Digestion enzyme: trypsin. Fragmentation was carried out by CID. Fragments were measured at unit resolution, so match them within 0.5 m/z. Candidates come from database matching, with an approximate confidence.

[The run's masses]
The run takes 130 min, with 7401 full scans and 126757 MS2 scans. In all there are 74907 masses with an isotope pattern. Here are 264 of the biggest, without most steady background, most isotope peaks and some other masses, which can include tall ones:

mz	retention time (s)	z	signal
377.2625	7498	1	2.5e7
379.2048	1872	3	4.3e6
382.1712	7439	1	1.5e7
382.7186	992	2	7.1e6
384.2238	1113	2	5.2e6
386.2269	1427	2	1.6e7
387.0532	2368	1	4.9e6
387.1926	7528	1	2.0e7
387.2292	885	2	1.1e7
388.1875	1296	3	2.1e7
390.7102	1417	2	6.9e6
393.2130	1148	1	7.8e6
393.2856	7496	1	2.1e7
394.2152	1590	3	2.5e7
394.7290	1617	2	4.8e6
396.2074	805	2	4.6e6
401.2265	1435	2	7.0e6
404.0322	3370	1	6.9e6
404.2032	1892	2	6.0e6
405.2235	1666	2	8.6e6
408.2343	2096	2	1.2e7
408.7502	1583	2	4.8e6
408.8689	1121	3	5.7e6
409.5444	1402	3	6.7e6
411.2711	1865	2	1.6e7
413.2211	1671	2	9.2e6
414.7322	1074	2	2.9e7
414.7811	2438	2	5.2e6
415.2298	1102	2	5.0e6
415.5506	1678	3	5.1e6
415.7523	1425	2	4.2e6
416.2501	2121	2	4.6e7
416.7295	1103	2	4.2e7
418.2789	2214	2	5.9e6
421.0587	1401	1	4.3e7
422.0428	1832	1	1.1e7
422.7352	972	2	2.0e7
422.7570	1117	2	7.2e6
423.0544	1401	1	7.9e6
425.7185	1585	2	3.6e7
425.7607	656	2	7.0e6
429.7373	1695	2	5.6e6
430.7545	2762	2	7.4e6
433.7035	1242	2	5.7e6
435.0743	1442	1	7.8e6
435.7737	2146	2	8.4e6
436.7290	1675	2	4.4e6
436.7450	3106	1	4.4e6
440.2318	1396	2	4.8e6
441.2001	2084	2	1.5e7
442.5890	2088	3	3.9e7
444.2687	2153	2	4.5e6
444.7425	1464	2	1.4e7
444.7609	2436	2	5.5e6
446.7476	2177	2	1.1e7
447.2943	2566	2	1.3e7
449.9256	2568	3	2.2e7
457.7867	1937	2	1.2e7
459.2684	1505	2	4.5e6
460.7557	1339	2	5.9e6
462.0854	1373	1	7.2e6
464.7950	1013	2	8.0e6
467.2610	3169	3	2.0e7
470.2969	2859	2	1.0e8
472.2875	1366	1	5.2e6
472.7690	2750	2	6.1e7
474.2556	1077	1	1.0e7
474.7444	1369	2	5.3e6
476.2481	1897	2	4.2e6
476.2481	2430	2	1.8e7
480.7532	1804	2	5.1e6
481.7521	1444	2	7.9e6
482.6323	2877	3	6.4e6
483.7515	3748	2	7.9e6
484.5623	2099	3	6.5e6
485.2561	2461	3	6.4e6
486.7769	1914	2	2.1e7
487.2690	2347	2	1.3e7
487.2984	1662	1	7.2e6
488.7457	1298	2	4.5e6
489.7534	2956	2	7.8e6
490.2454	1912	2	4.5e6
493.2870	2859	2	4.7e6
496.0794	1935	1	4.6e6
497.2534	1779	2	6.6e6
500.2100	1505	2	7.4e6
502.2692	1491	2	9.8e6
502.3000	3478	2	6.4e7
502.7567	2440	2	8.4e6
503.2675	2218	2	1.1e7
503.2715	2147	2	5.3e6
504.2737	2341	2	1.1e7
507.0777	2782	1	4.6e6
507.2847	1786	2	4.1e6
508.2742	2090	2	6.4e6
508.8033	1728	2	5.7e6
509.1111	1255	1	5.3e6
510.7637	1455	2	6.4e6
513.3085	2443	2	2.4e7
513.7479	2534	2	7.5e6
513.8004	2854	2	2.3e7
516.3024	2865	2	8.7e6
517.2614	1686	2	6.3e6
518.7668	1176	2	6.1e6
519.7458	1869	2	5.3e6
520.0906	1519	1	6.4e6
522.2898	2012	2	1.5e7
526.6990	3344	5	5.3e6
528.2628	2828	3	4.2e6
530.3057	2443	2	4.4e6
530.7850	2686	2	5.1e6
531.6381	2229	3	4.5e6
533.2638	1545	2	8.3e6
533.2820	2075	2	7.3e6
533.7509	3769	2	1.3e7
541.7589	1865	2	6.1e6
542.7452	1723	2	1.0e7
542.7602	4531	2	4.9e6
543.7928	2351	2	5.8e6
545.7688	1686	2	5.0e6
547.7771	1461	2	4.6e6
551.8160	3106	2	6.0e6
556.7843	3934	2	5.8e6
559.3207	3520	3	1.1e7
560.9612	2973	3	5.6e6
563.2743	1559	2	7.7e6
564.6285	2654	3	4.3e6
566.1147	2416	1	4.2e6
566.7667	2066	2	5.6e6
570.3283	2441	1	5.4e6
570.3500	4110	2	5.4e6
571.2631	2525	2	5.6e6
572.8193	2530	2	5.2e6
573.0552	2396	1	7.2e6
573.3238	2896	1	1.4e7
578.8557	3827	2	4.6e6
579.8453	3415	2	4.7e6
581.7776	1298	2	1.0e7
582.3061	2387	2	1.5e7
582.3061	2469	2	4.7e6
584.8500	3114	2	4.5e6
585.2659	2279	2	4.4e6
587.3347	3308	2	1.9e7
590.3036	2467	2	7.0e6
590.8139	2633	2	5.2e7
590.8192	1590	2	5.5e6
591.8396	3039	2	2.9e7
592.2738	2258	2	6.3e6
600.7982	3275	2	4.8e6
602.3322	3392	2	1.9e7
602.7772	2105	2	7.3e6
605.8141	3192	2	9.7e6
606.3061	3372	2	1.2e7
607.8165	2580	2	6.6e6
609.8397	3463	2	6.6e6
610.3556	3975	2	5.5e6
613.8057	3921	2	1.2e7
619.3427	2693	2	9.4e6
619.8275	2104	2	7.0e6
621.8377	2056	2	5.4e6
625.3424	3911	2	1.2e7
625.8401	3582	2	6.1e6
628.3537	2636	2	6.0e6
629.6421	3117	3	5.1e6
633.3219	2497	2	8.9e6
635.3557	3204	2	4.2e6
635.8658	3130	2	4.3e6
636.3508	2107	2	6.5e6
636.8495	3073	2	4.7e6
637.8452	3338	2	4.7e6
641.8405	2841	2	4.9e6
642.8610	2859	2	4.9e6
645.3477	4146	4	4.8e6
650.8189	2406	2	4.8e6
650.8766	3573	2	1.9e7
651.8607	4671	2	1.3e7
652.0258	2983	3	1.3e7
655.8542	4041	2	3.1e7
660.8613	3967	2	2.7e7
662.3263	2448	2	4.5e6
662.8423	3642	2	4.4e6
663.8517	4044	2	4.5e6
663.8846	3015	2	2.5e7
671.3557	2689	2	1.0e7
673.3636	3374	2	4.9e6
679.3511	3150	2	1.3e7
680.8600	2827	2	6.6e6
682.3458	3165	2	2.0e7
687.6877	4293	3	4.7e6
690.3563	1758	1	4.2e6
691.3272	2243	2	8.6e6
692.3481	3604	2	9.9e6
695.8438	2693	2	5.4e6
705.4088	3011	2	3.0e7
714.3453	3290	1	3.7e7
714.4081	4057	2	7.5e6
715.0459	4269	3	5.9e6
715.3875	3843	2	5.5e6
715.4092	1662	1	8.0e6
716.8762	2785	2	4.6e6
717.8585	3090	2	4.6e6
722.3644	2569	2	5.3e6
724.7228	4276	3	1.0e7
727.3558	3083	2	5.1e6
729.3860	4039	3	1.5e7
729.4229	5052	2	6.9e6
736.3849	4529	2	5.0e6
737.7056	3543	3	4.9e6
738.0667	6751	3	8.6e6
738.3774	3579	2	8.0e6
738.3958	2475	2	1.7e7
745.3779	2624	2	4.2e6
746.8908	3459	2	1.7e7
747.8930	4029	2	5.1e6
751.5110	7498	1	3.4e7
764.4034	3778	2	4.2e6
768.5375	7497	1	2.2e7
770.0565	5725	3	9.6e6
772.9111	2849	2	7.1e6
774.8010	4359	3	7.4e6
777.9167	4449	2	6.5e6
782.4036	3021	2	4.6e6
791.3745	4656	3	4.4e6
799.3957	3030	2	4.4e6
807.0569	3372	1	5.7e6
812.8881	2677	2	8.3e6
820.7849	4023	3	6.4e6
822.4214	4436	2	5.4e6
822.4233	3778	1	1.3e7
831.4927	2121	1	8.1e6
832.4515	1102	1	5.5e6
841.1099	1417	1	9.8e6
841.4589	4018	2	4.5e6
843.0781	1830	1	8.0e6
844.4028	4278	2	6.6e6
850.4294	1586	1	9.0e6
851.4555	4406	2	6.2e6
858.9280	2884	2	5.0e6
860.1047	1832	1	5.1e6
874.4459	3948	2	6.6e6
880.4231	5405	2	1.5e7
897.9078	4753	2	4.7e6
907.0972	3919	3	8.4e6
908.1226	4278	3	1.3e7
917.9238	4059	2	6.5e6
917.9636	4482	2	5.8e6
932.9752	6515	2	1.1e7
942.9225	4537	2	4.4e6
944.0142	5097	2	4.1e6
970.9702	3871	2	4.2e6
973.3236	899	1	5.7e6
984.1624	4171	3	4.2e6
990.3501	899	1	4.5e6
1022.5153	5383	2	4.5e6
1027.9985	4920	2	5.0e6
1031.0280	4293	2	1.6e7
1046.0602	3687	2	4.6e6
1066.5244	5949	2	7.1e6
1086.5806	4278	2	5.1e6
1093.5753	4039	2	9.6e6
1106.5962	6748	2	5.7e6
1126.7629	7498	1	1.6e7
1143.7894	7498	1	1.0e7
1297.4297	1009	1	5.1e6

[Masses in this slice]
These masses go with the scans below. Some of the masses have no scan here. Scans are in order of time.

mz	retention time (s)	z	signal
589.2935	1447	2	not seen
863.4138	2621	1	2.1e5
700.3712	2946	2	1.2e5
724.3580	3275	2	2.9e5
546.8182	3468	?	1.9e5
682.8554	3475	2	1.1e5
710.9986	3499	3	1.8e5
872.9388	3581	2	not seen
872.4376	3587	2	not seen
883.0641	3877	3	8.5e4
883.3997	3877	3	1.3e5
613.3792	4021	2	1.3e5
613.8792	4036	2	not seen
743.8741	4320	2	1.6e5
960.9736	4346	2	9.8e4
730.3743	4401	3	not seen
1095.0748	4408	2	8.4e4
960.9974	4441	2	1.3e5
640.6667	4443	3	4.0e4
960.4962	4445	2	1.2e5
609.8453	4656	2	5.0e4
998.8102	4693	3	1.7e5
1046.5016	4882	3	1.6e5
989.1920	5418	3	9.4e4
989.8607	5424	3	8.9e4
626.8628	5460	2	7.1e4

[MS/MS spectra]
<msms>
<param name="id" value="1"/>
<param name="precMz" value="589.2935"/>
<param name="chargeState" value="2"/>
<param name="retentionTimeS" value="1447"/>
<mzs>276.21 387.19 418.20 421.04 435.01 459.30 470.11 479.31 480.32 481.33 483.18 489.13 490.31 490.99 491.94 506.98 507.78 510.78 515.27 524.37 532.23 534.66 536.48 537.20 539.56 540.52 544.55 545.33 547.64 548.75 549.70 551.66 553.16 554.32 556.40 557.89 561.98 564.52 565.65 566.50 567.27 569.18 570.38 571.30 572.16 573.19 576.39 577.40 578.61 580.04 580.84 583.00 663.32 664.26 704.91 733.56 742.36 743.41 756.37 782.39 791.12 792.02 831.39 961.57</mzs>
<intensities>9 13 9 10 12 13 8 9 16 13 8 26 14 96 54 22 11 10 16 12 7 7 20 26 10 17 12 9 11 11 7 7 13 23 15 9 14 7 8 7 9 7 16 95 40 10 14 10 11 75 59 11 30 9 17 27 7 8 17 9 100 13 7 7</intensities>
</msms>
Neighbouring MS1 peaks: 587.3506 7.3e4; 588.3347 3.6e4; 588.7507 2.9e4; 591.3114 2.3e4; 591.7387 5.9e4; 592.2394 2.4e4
Top hit: DTGLQSSAAATR, 0.99
Peak annotations:
y2: 276.21
b4: 387.19
y4: 418.20
y5: 489.13
b5: 515.27
y6: 576.39
prec-H2O(2+): 580.04
y7: 663.32
y7 M+1: 664.26
b8-H2O: 742.36
y8: 791.12
y8 M+1: 792.02
b9: 831.39
y10: 961.57

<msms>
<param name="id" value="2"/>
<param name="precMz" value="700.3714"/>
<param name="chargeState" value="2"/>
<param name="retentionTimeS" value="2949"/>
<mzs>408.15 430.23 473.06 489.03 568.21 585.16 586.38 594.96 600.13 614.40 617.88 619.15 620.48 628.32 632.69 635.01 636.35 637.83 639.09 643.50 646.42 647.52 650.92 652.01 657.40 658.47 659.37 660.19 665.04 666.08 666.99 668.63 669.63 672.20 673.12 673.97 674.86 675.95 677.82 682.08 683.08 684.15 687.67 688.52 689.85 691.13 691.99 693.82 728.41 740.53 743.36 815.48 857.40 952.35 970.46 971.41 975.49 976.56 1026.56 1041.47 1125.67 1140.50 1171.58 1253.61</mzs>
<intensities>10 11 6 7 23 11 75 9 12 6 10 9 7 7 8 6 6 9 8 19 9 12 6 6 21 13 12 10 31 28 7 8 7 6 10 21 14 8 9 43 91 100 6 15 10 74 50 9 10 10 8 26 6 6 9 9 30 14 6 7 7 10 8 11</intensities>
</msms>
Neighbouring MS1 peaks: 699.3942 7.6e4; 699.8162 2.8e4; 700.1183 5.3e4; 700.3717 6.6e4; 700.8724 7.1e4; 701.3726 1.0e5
Top hit: GGNPVC[Carbamidomethyl]SAGGLAVLK, 0.99
Peak annotations:
b5-NH3: 408.15
y4: 430.23
b6-NH3: 568.21
b6: 585.16
y12(2+): 586.38
y13(2+): 643.50
y7: 657.40
b7: 672.20
prec-H2O(2+): 691.13
y8: 728.41
b8: 743.36
y9: 815.48
b10: 857.40
b11-H2O: 952.35
b11: 970.46
y10: 975.49
y10 M+1: 976.56
b12: 1041.47
b13: 1140.50
y12: 1171.58
b14: 1253.61

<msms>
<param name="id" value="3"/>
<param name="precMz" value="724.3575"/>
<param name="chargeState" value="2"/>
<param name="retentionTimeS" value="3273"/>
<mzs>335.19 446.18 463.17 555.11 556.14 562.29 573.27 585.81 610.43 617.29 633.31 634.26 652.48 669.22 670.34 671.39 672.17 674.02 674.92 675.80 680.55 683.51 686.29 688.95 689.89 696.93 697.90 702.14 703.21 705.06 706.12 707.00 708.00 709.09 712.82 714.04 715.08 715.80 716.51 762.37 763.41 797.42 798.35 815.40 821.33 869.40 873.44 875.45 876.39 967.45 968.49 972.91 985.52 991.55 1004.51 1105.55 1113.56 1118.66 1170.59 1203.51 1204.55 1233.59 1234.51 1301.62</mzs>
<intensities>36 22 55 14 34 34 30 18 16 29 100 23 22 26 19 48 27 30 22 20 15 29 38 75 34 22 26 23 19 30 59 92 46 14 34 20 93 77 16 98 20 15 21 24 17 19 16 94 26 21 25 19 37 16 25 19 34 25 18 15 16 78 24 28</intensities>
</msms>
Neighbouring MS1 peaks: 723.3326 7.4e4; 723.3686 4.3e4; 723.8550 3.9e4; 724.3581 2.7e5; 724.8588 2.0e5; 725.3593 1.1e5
Top hit: TLDNELEAVQGMK, 0.99
Peak annotations:
y3: 335.19
y4-NH3: 446.18
y4: 463.17
b5-NH3: 556.14
y5: 562.29
b5: 573.27
y11(2+): 617.29
y6: 633.31
y6 M+1: 634.26
b6-NH3: 669.22
y12(2+): 674.02
b6: 686.29
prec-H2O(2+): 715.08
y7: 762.37
y7 M+1: 763.41
b7-H2O: 797.42
b7-NH3: 798.35
b7: 815.40
b8-NH3: 869.40
y8: 875.45
y8 M+1: 876.39
b9-H2O: 967.45
b9-NH3: 968.49
b9: 985.52
y9: 1004.51
b10: 1113.56
y10: 1118.66
b11: 1170.59
y11: 1233.59
y11 M+1: 1234.51
b12: 1301.62

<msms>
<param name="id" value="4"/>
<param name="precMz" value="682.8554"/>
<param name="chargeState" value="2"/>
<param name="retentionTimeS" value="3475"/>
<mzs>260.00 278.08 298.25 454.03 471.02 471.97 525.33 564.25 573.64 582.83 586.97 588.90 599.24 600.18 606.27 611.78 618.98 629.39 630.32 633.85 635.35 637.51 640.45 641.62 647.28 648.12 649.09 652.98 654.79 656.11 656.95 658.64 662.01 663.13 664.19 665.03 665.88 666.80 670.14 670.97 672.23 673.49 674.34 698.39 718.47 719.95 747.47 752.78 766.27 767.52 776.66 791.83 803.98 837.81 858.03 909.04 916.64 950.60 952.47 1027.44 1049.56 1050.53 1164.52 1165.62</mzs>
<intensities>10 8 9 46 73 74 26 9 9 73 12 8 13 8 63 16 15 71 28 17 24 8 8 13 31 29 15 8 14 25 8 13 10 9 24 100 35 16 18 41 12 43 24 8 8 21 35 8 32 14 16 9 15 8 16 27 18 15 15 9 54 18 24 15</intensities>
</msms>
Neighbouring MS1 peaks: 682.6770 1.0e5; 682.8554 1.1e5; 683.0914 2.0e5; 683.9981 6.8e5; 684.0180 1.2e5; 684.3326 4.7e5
Top hit: VTDPSVSDLLYR, 0.99
Peak annotations:
y9(2+): 525.33
y4: 564.25
y10(2+): 582.83
b6: 599.24
prec-H2O(2+): 673.49
y6: 766.27
y8: 952.47
b10: 1027.44
y9: 1049.56
y9 M+1: 1050.53
y10: 1164.52
y10 M+1: 1165.62

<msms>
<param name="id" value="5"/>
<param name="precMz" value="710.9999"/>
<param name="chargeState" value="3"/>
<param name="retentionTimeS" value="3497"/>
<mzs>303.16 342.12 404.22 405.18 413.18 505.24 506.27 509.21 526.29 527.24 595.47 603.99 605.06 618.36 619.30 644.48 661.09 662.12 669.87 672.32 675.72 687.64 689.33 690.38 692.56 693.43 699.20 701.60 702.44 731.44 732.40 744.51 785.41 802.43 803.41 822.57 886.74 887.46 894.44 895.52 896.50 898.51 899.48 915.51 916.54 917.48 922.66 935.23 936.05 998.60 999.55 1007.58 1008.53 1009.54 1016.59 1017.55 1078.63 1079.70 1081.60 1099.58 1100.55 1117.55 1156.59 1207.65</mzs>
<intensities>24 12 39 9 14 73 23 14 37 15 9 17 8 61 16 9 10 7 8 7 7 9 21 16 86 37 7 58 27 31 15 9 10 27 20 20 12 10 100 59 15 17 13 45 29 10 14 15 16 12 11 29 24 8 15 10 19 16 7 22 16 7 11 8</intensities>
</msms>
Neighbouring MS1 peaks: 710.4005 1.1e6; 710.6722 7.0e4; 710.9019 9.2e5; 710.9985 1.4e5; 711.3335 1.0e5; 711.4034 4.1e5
Top hit: DGDAEFTGEHDAEIAEVVVK, 0.30
Peak annotations:
y11(3+): 404.22
y6: 644.48
y12(2+): 669.87
b13(2+): 687.64
b14(2+): 744.51
y15(2+): 822.57
y8 or y16(2+): 886.74
y17(2+): 922.66

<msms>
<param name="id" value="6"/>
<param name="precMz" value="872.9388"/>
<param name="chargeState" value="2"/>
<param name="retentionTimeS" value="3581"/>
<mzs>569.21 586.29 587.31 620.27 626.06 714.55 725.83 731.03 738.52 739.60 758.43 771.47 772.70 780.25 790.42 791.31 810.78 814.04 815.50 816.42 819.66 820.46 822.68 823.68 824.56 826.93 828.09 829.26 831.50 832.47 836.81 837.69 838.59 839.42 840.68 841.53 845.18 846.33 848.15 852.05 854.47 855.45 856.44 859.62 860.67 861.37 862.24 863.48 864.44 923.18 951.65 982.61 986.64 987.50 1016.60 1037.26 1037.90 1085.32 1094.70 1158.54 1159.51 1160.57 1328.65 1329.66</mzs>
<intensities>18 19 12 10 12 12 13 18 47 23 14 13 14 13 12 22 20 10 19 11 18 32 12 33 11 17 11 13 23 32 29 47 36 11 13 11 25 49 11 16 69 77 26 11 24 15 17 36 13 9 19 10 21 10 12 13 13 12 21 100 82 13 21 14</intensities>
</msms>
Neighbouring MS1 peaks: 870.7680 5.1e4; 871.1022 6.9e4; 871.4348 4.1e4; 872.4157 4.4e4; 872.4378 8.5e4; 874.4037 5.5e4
Top hit: NAMVGLPGVDGLSTEQR selected as M+1, 0.99
Peak annotations:
b6-NH3: 569.21
b6: 586.29
y5: 620.27
y14(2+): 714.55
y7: 790.42
y16(2+): 815.50
prec-H2O(2+): 863.48
y11: 1158.54
y11 M+1: 1159.51
y13: 1328.65
y13 M+1: 1329.66

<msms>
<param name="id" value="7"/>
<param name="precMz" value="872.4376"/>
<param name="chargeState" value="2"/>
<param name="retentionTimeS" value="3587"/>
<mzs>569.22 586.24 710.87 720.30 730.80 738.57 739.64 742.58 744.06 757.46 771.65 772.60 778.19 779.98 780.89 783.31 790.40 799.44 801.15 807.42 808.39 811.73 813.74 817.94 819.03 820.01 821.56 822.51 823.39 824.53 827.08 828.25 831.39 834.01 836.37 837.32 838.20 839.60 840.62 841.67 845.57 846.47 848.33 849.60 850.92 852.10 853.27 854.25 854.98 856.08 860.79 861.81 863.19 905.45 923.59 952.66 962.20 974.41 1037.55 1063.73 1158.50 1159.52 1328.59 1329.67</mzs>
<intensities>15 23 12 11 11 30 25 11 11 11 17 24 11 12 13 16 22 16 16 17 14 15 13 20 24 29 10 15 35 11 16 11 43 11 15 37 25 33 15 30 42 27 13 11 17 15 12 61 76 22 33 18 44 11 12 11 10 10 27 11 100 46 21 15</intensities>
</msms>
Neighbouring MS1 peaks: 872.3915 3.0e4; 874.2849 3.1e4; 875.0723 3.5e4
Top hit: NAMVGLPGVDGLSTEQR, 0.90
Peak annotations:
b6-NH3: 569.22
b6: 586.24
y15(2+): 779.98
y7: 790.40
prec-H2O(2+): 863.19
y8: 905.45
y11: 1158.50
y11 M+1: 1159.52
y13: 1328.59
y13 M+1: 1329.67

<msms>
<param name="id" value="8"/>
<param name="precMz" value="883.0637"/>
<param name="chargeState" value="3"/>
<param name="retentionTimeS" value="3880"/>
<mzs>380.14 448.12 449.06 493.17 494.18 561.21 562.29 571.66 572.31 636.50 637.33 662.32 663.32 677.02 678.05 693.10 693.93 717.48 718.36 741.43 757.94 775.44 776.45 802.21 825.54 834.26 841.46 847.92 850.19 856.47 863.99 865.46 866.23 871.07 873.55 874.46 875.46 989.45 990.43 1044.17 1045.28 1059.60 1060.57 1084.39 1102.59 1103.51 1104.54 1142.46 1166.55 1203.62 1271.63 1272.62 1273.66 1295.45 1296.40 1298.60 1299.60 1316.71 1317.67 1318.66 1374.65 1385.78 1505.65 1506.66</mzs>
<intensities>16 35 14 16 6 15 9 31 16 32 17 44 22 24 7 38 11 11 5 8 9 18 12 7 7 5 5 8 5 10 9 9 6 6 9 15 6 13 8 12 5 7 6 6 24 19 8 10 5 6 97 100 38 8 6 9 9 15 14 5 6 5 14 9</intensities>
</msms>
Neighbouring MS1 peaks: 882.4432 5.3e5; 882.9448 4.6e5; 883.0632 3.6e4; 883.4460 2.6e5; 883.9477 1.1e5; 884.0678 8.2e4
Top hit: SELLDDNTDYEPLPGGEQIC[Carbamidomethyl]PER, 0.70
Peak annotations:
y4: 561.21
y10(2+): 571.66
y12(2+): 677.02
y13(2+): 741.43
b19(2+): 1044.17
y10: 1142.46
b10: 1166.55
y22-H2O(2+): 1271.63
b11: 1295.45
b11 M+1: 1296.40
b12-H2O: 1374.65
b13: 1505.65
b13 M+1: 1506.66

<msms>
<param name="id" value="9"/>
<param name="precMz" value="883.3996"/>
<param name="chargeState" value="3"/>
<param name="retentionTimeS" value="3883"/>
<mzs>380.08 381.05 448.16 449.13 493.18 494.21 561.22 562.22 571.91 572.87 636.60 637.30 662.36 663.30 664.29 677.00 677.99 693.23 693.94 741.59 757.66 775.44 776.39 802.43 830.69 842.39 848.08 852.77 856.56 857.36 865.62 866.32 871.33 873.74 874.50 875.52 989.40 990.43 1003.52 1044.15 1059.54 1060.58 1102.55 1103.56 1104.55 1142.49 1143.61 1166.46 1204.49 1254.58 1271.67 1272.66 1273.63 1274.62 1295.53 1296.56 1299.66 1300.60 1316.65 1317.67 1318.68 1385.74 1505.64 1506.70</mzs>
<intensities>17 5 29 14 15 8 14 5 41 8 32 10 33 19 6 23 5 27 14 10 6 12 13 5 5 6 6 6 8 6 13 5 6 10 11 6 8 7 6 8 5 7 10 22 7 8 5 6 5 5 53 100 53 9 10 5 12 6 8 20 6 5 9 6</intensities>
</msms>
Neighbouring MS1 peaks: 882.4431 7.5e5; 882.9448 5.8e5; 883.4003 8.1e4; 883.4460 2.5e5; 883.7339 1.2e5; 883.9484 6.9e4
Top hit: SELLDDNTDYEPLPGGEQIC[Carbamidomethyl]PER selected as M+1, 0.90
Peak annotations:
y4: 561.22
y4 M+1: 562.22
y10(2+): 571.91
y12(2+): 677.00
y13(2+): 741.59
y6: 802.43
b9: 1003.52
b19(2+): 1044.15
y10: 1142.49
y10 M+1: 1143.61
b10: 1166.46
y22-H2O(2+): 1271.67
b11: 1295.53
b11 M+1: 1296.56
b13: 1505.64
b13 M+1: 1506.70

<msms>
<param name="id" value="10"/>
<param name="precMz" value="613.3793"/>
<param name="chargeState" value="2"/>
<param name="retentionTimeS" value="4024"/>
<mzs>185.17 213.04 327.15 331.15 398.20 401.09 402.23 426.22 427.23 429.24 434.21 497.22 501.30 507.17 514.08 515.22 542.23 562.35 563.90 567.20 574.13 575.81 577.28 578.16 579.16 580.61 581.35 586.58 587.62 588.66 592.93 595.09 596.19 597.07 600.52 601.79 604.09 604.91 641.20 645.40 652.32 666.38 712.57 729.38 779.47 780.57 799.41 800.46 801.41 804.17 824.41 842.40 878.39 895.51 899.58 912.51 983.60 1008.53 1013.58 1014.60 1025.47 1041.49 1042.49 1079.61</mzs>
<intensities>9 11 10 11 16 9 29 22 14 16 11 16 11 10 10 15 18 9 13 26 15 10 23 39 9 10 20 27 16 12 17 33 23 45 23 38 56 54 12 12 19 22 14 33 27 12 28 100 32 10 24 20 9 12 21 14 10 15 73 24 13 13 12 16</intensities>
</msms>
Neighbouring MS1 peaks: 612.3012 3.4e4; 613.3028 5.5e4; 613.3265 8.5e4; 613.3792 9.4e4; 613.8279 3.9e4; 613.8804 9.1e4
Top hit: LVNVAEVVALAK, 0.99
Peak annotations:
a2: 185.17
b2: 213.04
b3: 327.15
y3: 331.15
a4: 398.20
y4: 402.23
b4: 426.22
b5: 497.22
y5: 501.30
y6: 600.52
prec-H2O(2+): 604.09
y7: 729.38
y8: 800.46
y8 M+1: 801.41
b8: 824.41
b9: 895.51
y9: 899.58
b10: 1008.53
y10: 1013.58
y10 M+1: 1014.60
b11: 1079.61

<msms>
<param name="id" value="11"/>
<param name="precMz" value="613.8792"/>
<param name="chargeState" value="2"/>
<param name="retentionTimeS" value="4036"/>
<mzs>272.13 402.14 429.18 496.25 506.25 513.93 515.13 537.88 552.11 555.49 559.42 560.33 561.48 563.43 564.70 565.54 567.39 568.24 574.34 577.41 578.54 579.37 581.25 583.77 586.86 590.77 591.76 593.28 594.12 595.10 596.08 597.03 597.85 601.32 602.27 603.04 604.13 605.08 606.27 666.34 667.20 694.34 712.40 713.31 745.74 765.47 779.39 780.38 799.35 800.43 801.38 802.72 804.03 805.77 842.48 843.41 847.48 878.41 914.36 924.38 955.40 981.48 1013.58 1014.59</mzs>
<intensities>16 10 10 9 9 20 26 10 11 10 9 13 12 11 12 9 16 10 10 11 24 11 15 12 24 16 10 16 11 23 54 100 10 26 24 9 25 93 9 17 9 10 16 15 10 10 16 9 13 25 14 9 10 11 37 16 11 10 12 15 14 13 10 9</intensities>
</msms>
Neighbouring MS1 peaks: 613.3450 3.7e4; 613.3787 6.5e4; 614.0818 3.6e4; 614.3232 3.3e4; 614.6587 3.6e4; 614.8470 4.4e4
Top hit: GRVAIAAVSRAR, 0.40
Peak annotations:
y3: 402.14
prec-H2O(2+): 605.08
y9: 914.36
b10: 981.48
y10: 1013.58

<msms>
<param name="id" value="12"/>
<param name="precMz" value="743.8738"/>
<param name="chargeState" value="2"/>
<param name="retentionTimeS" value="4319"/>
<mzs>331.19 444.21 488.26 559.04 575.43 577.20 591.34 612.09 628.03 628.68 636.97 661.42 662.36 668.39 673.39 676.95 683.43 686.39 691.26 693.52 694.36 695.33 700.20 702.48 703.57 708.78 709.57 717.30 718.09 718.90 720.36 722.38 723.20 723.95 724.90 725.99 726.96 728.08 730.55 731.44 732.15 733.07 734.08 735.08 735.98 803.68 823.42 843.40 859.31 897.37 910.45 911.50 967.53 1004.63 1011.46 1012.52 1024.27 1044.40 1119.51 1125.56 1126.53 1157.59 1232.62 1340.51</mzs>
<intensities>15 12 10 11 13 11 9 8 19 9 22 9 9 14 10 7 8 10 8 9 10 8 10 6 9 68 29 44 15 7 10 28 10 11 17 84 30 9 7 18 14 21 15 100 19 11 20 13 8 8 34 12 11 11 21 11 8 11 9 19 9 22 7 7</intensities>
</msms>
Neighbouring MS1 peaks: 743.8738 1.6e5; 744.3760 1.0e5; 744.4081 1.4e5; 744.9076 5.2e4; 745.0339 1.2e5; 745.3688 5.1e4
Top hit: VDFNTSTFSDILK, 0.99
Peak annotations:
y4: 488.26
y5: 575.43
b5: 577.20
y11(2+): 636.97
y12(2+): 694.36
y6: 722.38
y6 M+1: 723.20
prec-H2O(2+): 735.08
y7: 823.42
y8: 910.45
y8 M+1: 911.50
y9: 1011.46
y9 M+1: 1012.52
y10: 1125.56
y10 M+1: 1126.53
b12: 1340.51

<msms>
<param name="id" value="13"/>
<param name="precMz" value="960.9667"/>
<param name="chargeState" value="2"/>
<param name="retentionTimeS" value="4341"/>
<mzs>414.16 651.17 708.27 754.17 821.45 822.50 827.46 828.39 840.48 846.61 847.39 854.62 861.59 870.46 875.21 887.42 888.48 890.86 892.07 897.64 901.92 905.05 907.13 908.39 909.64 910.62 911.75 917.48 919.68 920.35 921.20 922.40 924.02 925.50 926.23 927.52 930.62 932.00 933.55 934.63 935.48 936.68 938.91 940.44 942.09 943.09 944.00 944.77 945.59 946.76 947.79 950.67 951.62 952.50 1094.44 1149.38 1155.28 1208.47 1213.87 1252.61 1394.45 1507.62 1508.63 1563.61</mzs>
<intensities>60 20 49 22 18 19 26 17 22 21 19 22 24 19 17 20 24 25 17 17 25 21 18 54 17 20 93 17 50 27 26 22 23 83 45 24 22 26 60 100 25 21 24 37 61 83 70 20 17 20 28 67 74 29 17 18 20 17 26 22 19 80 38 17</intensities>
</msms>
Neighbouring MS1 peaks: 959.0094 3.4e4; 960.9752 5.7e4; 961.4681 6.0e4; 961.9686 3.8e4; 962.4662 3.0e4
Top hit: MLIDETDEFGNEIPLGK, 0.90
Peak annotations:
y4: 414.16
y8: 827.46
y8 M+1: 828.39
prec-H2O(2+): 951.62
b9: 1094.44
b12: 1394.45
b13: 1507.62
b13 M+1: 1508.63
y14: 1563.61

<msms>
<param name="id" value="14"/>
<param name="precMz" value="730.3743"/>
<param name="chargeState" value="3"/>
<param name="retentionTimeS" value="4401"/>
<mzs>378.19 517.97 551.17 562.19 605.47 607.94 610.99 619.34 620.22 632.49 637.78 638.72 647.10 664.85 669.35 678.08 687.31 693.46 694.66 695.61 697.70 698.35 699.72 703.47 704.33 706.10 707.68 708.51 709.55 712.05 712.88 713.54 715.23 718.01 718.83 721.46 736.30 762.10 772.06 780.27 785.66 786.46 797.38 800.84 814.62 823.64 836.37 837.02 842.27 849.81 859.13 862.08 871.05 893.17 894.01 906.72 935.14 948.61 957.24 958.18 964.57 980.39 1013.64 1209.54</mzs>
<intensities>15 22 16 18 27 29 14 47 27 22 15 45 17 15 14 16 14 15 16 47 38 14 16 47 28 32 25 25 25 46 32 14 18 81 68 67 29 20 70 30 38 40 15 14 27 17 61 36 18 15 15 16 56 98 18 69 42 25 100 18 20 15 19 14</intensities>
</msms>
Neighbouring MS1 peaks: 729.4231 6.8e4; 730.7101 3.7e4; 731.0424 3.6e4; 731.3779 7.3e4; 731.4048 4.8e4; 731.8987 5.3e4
Top hit: LYQLEAGSIIHALC[Carbamidomethyl]FSPNR, 0.99
Peak annotations:
b4: 517.97
y9(2+): 551.17
y10(2+): 607.94
b5: 647.10
y12(2+): 707.68
y13(2+): 736.30
y14(2+): 772.06
y6: 780.27
b14(2+): 785.66
y15(2+): 836.37
b15-H2O(2+): 849.81
b15(2+): 859.13
y7 or y16(2+): 893.17
y17(2+): 957.24
y8: 964.57

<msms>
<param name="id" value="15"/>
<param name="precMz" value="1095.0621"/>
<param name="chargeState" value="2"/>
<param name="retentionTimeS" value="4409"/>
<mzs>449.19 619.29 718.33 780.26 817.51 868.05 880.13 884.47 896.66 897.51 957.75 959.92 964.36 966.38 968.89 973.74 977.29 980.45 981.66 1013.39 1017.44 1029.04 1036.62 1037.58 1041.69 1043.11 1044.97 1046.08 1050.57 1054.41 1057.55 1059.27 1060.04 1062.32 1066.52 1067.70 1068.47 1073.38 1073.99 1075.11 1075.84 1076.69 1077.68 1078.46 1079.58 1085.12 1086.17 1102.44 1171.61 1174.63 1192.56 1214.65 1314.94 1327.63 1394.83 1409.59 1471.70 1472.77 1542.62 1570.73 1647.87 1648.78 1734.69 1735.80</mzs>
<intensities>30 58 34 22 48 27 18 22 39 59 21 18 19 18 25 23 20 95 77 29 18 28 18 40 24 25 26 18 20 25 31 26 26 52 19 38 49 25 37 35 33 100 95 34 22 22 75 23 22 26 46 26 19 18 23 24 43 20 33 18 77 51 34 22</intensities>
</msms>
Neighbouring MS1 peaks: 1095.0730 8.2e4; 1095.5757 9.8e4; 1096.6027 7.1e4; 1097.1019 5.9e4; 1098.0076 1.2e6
Top hit: LYQLEAGSIIHALC[Carbamidomethyl]FSPNR, 0.90
Peak annotations:
a5: 619.29
b6: 718.33
y6: 780.26
y8: 964.36
prec-H2O(2+): 1086.17
y10: 1214.65
y11: 1327.63
b13: 1409.59
y13: 1471.70
y13 M+1: 1472.77
y14: 1542.62

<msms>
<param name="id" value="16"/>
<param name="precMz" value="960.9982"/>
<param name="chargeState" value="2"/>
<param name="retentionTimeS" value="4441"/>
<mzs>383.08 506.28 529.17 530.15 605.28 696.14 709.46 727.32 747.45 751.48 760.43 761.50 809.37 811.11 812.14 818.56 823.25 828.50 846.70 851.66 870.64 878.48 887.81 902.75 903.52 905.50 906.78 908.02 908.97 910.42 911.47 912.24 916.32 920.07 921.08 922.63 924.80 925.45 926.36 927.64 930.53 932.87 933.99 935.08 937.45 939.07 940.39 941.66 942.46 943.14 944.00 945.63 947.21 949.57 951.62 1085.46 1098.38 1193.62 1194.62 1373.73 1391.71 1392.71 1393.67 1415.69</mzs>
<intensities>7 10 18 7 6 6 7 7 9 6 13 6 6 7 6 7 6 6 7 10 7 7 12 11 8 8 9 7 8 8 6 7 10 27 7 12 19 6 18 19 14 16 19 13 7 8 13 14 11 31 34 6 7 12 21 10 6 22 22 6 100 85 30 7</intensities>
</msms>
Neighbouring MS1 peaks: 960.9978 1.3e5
Top hit: IDTAQPTPDYAAAVAFLR selected as M+1, 0.99
Peak annotations:
b4-H2O: 383.08
y4: 506.28
b5: 529.17
b5 M+1: 530.15
y5: 605.28
b7-H2O: 709.46
b7: 727.32
y7: 747.45
y14(2+): 760.43
y8: 818.56
y16(2+): 846.70
prec-H2O(2+): 951.62
b10-NH3: 1085.46
y11: 1193.62
y13-H2O: 1373.73
y13: 1391.71
y13 M+1: 1392.71

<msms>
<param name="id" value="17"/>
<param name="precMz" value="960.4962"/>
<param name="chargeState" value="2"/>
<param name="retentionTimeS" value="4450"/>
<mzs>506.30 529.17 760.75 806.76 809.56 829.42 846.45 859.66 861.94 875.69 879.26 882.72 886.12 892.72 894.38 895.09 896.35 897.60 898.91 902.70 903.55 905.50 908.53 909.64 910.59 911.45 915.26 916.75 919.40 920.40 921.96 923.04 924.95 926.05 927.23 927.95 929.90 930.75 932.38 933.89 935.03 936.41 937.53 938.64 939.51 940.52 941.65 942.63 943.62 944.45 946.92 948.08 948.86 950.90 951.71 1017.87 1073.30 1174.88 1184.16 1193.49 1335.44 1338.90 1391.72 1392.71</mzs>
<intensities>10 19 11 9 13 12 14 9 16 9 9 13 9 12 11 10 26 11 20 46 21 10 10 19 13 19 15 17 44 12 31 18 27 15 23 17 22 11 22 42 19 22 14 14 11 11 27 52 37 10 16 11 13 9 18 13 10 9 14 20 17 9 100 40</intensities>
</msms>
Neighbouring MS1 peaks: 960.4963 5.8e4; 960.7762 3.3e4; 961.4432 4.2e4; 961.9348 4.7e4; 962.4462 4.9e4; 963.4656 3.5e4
Top hit: IDTAQPTPDYAAAVAFLR, 0.90
Peak annotations:
y4: 506.30
b5: 529.17
y16(2+): 846.45
prec-H2O(2+): 951.71
y11: 1193.49
y13: 1391.72
y13 M+1: 1392.71

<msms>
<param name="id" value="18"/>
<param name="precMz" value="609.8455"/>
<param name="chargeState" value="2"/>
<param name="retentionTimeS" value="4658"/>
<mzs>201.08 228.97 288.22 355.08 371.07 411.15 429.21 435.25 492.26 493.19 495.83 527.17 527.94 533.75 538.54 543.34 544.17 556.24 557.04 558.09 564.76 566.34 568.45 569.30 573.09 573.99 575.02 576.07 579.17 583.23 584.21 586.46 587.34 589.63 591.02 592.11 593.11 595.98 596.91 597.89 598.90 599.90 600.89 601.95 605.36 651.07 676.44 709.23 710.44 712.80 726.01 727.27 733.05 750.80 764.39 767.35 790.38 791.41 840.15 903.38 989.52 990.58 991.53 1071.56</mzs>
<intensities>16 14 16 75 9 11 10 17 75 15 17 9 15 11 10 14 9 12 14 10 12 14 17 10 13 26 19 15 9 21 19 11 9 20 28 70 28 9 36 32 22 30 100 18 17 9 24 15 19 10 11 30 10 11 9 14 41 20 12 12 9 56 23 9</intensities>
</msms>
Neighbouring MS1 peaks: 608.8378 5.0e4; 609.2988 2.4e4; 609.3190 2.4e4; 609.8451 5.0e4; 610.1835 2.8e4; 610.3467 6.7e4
Top hit: DISLNAIGFLR, 0.99
Peak annotations:
a2: 201.08
b2: 228.97
y2: 288.22
b4-H2O: 411.15
b4: 429.21
y3: 435.25
y4: 492.26
y4 M+1: 493.19
y9(2+): 495.83
b5: 543.34
prec-H2O(2+): 600.89
y5: 605.36
y6: 676.44
b8-NH3: 767.35
y7: 790.38
y7 M+1: 791.41
y8 or a9: 903.38
y9: 990.58
y9 M+1: 991.53

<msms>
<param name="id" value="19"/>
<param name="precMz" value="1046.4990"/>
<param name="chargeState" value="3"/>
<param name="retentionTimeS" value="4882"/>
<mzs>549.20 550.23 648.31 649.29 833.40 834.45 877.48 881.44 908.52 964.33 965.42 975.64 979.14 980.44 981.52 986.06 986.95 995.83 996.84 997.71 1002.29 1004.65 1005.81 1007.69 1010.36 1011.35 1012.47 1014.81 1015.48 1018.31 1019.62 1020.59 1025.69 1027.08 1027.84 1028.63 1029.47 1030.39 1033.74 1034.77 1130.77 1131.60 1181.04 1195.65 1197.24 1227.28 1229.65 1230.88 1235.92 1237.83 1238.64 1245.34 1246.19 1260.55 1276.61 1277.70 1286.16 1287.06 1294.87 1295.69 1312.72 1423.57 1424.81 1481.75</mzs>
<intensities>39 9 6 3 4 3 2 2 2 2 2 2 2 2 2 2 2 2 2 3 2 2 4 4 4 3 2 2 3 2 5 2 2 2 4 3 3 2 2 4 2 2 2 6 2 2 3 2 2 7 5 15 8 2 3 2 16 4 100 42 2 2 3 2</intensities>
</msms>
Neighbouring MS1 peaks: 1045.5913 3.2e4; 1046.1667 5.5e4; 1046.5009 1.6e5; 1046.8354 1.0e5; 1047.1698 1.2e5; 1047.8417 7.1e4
Top hit: GAVESVDDKFEVFYIDFGNQEVVPYNR selected as M+1, 0.80
Peak annotations:
y4: 549.20
y4 M+1: 550.23
y5: 648.31
y5 M+1: 649.29
y16(2+): 980.44
y8: 1004.65
b21(2+): 1195.65
b22(2+): 1245.34
b12: 1276.61
b12 M+1: 1277.70
b23(2+): 1294.87
b13: 1423.57
b25(2+): 1424.81

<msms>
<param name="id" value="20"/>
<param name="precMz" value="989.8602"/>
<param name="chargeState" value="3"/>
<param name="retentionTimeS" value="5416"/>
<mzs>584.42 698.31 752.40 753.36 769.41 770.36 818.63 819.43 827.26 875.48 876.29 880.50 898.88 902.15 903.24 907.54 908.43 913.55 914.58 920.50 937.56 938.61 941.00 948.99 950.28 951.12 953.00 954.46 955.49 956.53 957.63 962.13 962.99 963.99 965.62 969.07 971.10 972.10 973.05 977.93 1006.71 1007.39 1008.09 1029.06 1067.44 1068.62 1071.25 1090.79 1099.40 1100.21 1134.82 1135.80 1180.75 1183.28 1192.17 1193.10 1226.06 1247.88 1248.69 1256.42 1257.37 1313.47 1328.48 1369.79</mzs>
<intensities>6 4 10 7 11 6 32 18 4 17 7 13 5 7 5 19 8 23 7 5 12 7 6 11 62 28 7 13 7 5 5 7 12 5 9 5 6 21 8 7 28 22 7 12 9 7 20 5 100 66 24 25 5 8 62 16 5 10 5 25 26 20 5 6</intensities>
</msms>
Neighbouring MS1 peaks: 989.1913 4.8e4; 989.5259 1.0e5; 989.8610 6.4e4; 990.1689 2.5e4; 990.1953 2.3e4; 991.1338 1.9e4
Top hit: VEILENAGQLPLAYVTAATHGLTEIADR selected as M+2, 0.65; or VEILENAGQ[Deamidated]LPLAYVTAATHGLTEIADR selected as M+1, 0.05; or VEILEN[Deamidated]AGQLPLAYVTAATHGLTEIADR selected as M+1, 0.05
Peak annotations, assuming the first:
b5: 584.42
b6: 698.31
b7-NH3: 752.40
b7-NH3 M+1: 753.36
b7: 769.41
b7 M+1: 770.36
y25(3+): 875.48
y26(3+): 913.55
b9-NH3: 937.56
b9-NH3 M+1: 938.61
y18(2+): 950.28
b9: 954.46
b9 M+1: 955.49
y19(2+): 1006.71
b10: 1067.44
b10 M+1: 1068.62
y21(2+): 1099.40
y22(2+): 1134.82
y24(2+): 1256.42

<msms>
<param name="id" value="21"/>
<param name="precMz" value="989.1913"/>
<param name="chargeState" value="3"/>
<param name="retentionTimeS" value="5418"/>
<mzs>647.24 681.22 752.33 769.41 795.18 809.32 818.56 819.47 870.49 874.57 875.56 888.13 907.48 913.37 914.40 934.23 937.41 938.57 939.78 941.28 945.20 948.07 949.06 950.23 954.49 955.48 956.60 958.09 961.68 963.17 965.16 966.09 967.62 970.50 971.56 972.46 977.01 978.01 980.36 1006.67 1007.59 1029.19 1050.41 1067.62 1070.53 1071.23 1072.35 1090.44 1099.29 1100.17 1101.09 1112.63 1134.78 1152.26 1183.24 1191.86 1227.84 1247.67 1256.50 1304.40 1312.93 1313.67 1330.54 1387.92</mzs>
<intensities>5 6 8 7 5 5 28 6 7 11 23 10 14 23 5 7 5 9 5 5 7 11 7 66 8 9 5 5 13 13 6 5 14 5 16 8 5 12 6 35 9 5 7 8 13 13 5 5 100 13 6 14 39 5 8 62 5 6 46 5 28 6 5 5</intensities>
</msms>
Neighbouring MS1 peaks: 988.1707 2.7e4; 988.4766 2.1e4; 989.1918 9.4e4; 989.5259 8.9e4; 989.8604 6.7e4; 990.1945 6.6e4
Top hit: VEILENAGQLPLAYVTAATHGLTEIADR, 0.90
Peak annotations:
b7-NH3: 752.33
b7: 769.41
y8: 874.57
y25(3+): 875.56
y26(3+): 913.37
b9-NH3: 937.41
y18(2+): 950.23
b9: 954.49
b19(2+): 978.01
y19(2+): 1006.67
b10: 1067.62
y20(2+): 1070.53
y21(2+): 1099.29
y10: 1112.63
y22(2+): 1134.78
y23(2+): 1191.86
y24(2+): 1256.50
y25(2+): 1312.93

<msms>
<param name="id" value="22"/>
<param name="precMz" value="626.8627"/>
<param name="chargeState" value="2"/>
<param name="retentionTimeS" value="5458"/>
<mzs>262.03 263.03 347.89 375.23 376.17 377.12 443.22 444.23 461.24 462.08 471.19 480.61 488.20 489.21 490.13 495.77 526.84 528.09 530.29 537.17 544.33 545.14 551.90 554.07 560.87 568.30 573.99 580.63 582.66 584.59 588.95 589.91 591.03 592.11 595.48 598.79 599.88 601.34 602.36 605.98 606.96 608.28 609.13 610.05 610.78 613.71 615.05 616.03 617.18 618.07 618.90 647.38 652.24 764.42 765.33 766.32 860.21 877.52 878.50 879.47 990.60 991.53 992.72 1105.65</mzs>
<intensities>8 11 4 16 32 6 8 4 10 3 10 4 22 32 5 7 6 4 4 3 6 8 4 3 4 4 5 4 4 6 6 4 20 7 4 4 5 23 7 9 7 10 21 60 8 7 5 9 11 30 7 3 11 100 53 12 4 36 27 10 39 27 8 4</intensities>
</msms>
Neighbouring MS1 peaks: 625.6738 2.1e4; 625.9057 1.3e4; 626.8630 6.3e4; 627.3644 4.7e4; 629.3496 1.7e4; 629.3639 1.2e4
Top hit: FDLIYLILDK, 0.99
Peak annotations:
y2: 262.03
b2: 263.03
y3: 375.23
b3: 376.17
b3 M+1: 377.12
a4: 461.24
b4-H2O or y4-NH3: 471.19
y4: 488.20
b4: 489.21
b4 M+1: 490.13
y8(2+): 495.77
y5: 601.34
y5 M+1: 602.36
prec-H2O(2+): 618.07
b5: 652.24
y6: 764.42
y7: 877.52
b7: 878.50
b7 M+1: 879.47
y8: 990.60
y9: 1105.65

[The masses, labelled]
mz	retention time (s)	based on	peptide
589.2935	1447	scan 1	DTGLQSSAAATR
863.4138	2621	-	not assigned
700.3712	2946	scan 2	GGNPVC[Carbamidomethyl]SAGGLAVLK
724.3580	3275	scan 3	TLDNELEAVQGMK
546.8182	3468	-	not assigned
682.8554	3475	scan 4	VTDPSVSDLLYR
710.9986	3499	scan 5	DGDAEFTGEHDAEIAEVVVK (only a guess)
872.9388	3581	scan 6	NAMVGLPGVDGLSTEQR selected as M+1
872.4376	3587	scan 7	NAMVGLPGVDGLSTEQR
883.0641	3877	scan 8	SELLDDNTDYEPLPGGEQIC[Carbamidomethyl]PER (uncertain)
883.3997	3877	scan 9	SELLDDNTDYEPLPGGEQIC[Carbamidomethyl]PER selected as M+1
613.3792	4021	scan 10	LVNVAEVVALAK
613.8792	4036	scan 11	GRVAIAAVSRAR (only a guess)
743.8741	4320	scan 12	VDFNTSTFSDILK
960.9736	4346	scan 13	MLIDETDEFGNEIPLGK
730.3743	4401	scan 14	LYQLEAGSIIHALC[Carbamidomethyl]FSPNR
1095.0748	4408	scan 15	LYQLEAGSIIHALC[Carbamidomethyl]FSPNR
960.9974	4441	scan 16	IDTAQPTPDYAAAVAFLR selected as M+1
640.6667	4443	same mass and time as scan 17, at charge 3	IDTAQPTPDYAAAVAFLR
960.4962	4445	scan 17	IDTAQPTPDYAAAVAFLR
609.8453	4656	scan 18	DISLNAIGFLR
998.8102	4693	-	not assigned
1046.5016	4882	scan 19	GAVESVDDKFEVFYIDFGNQEVVPYNR selected as M+1 (uncertain)
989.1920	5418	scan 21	VEILENAGQLPLAYVTAATHGLTEIADR
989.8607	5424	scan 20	VEILENAGQLPLAYVTAATHGLTEIADR selected as M+2 (uncertain)
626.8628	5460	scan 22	FDLIYLILDK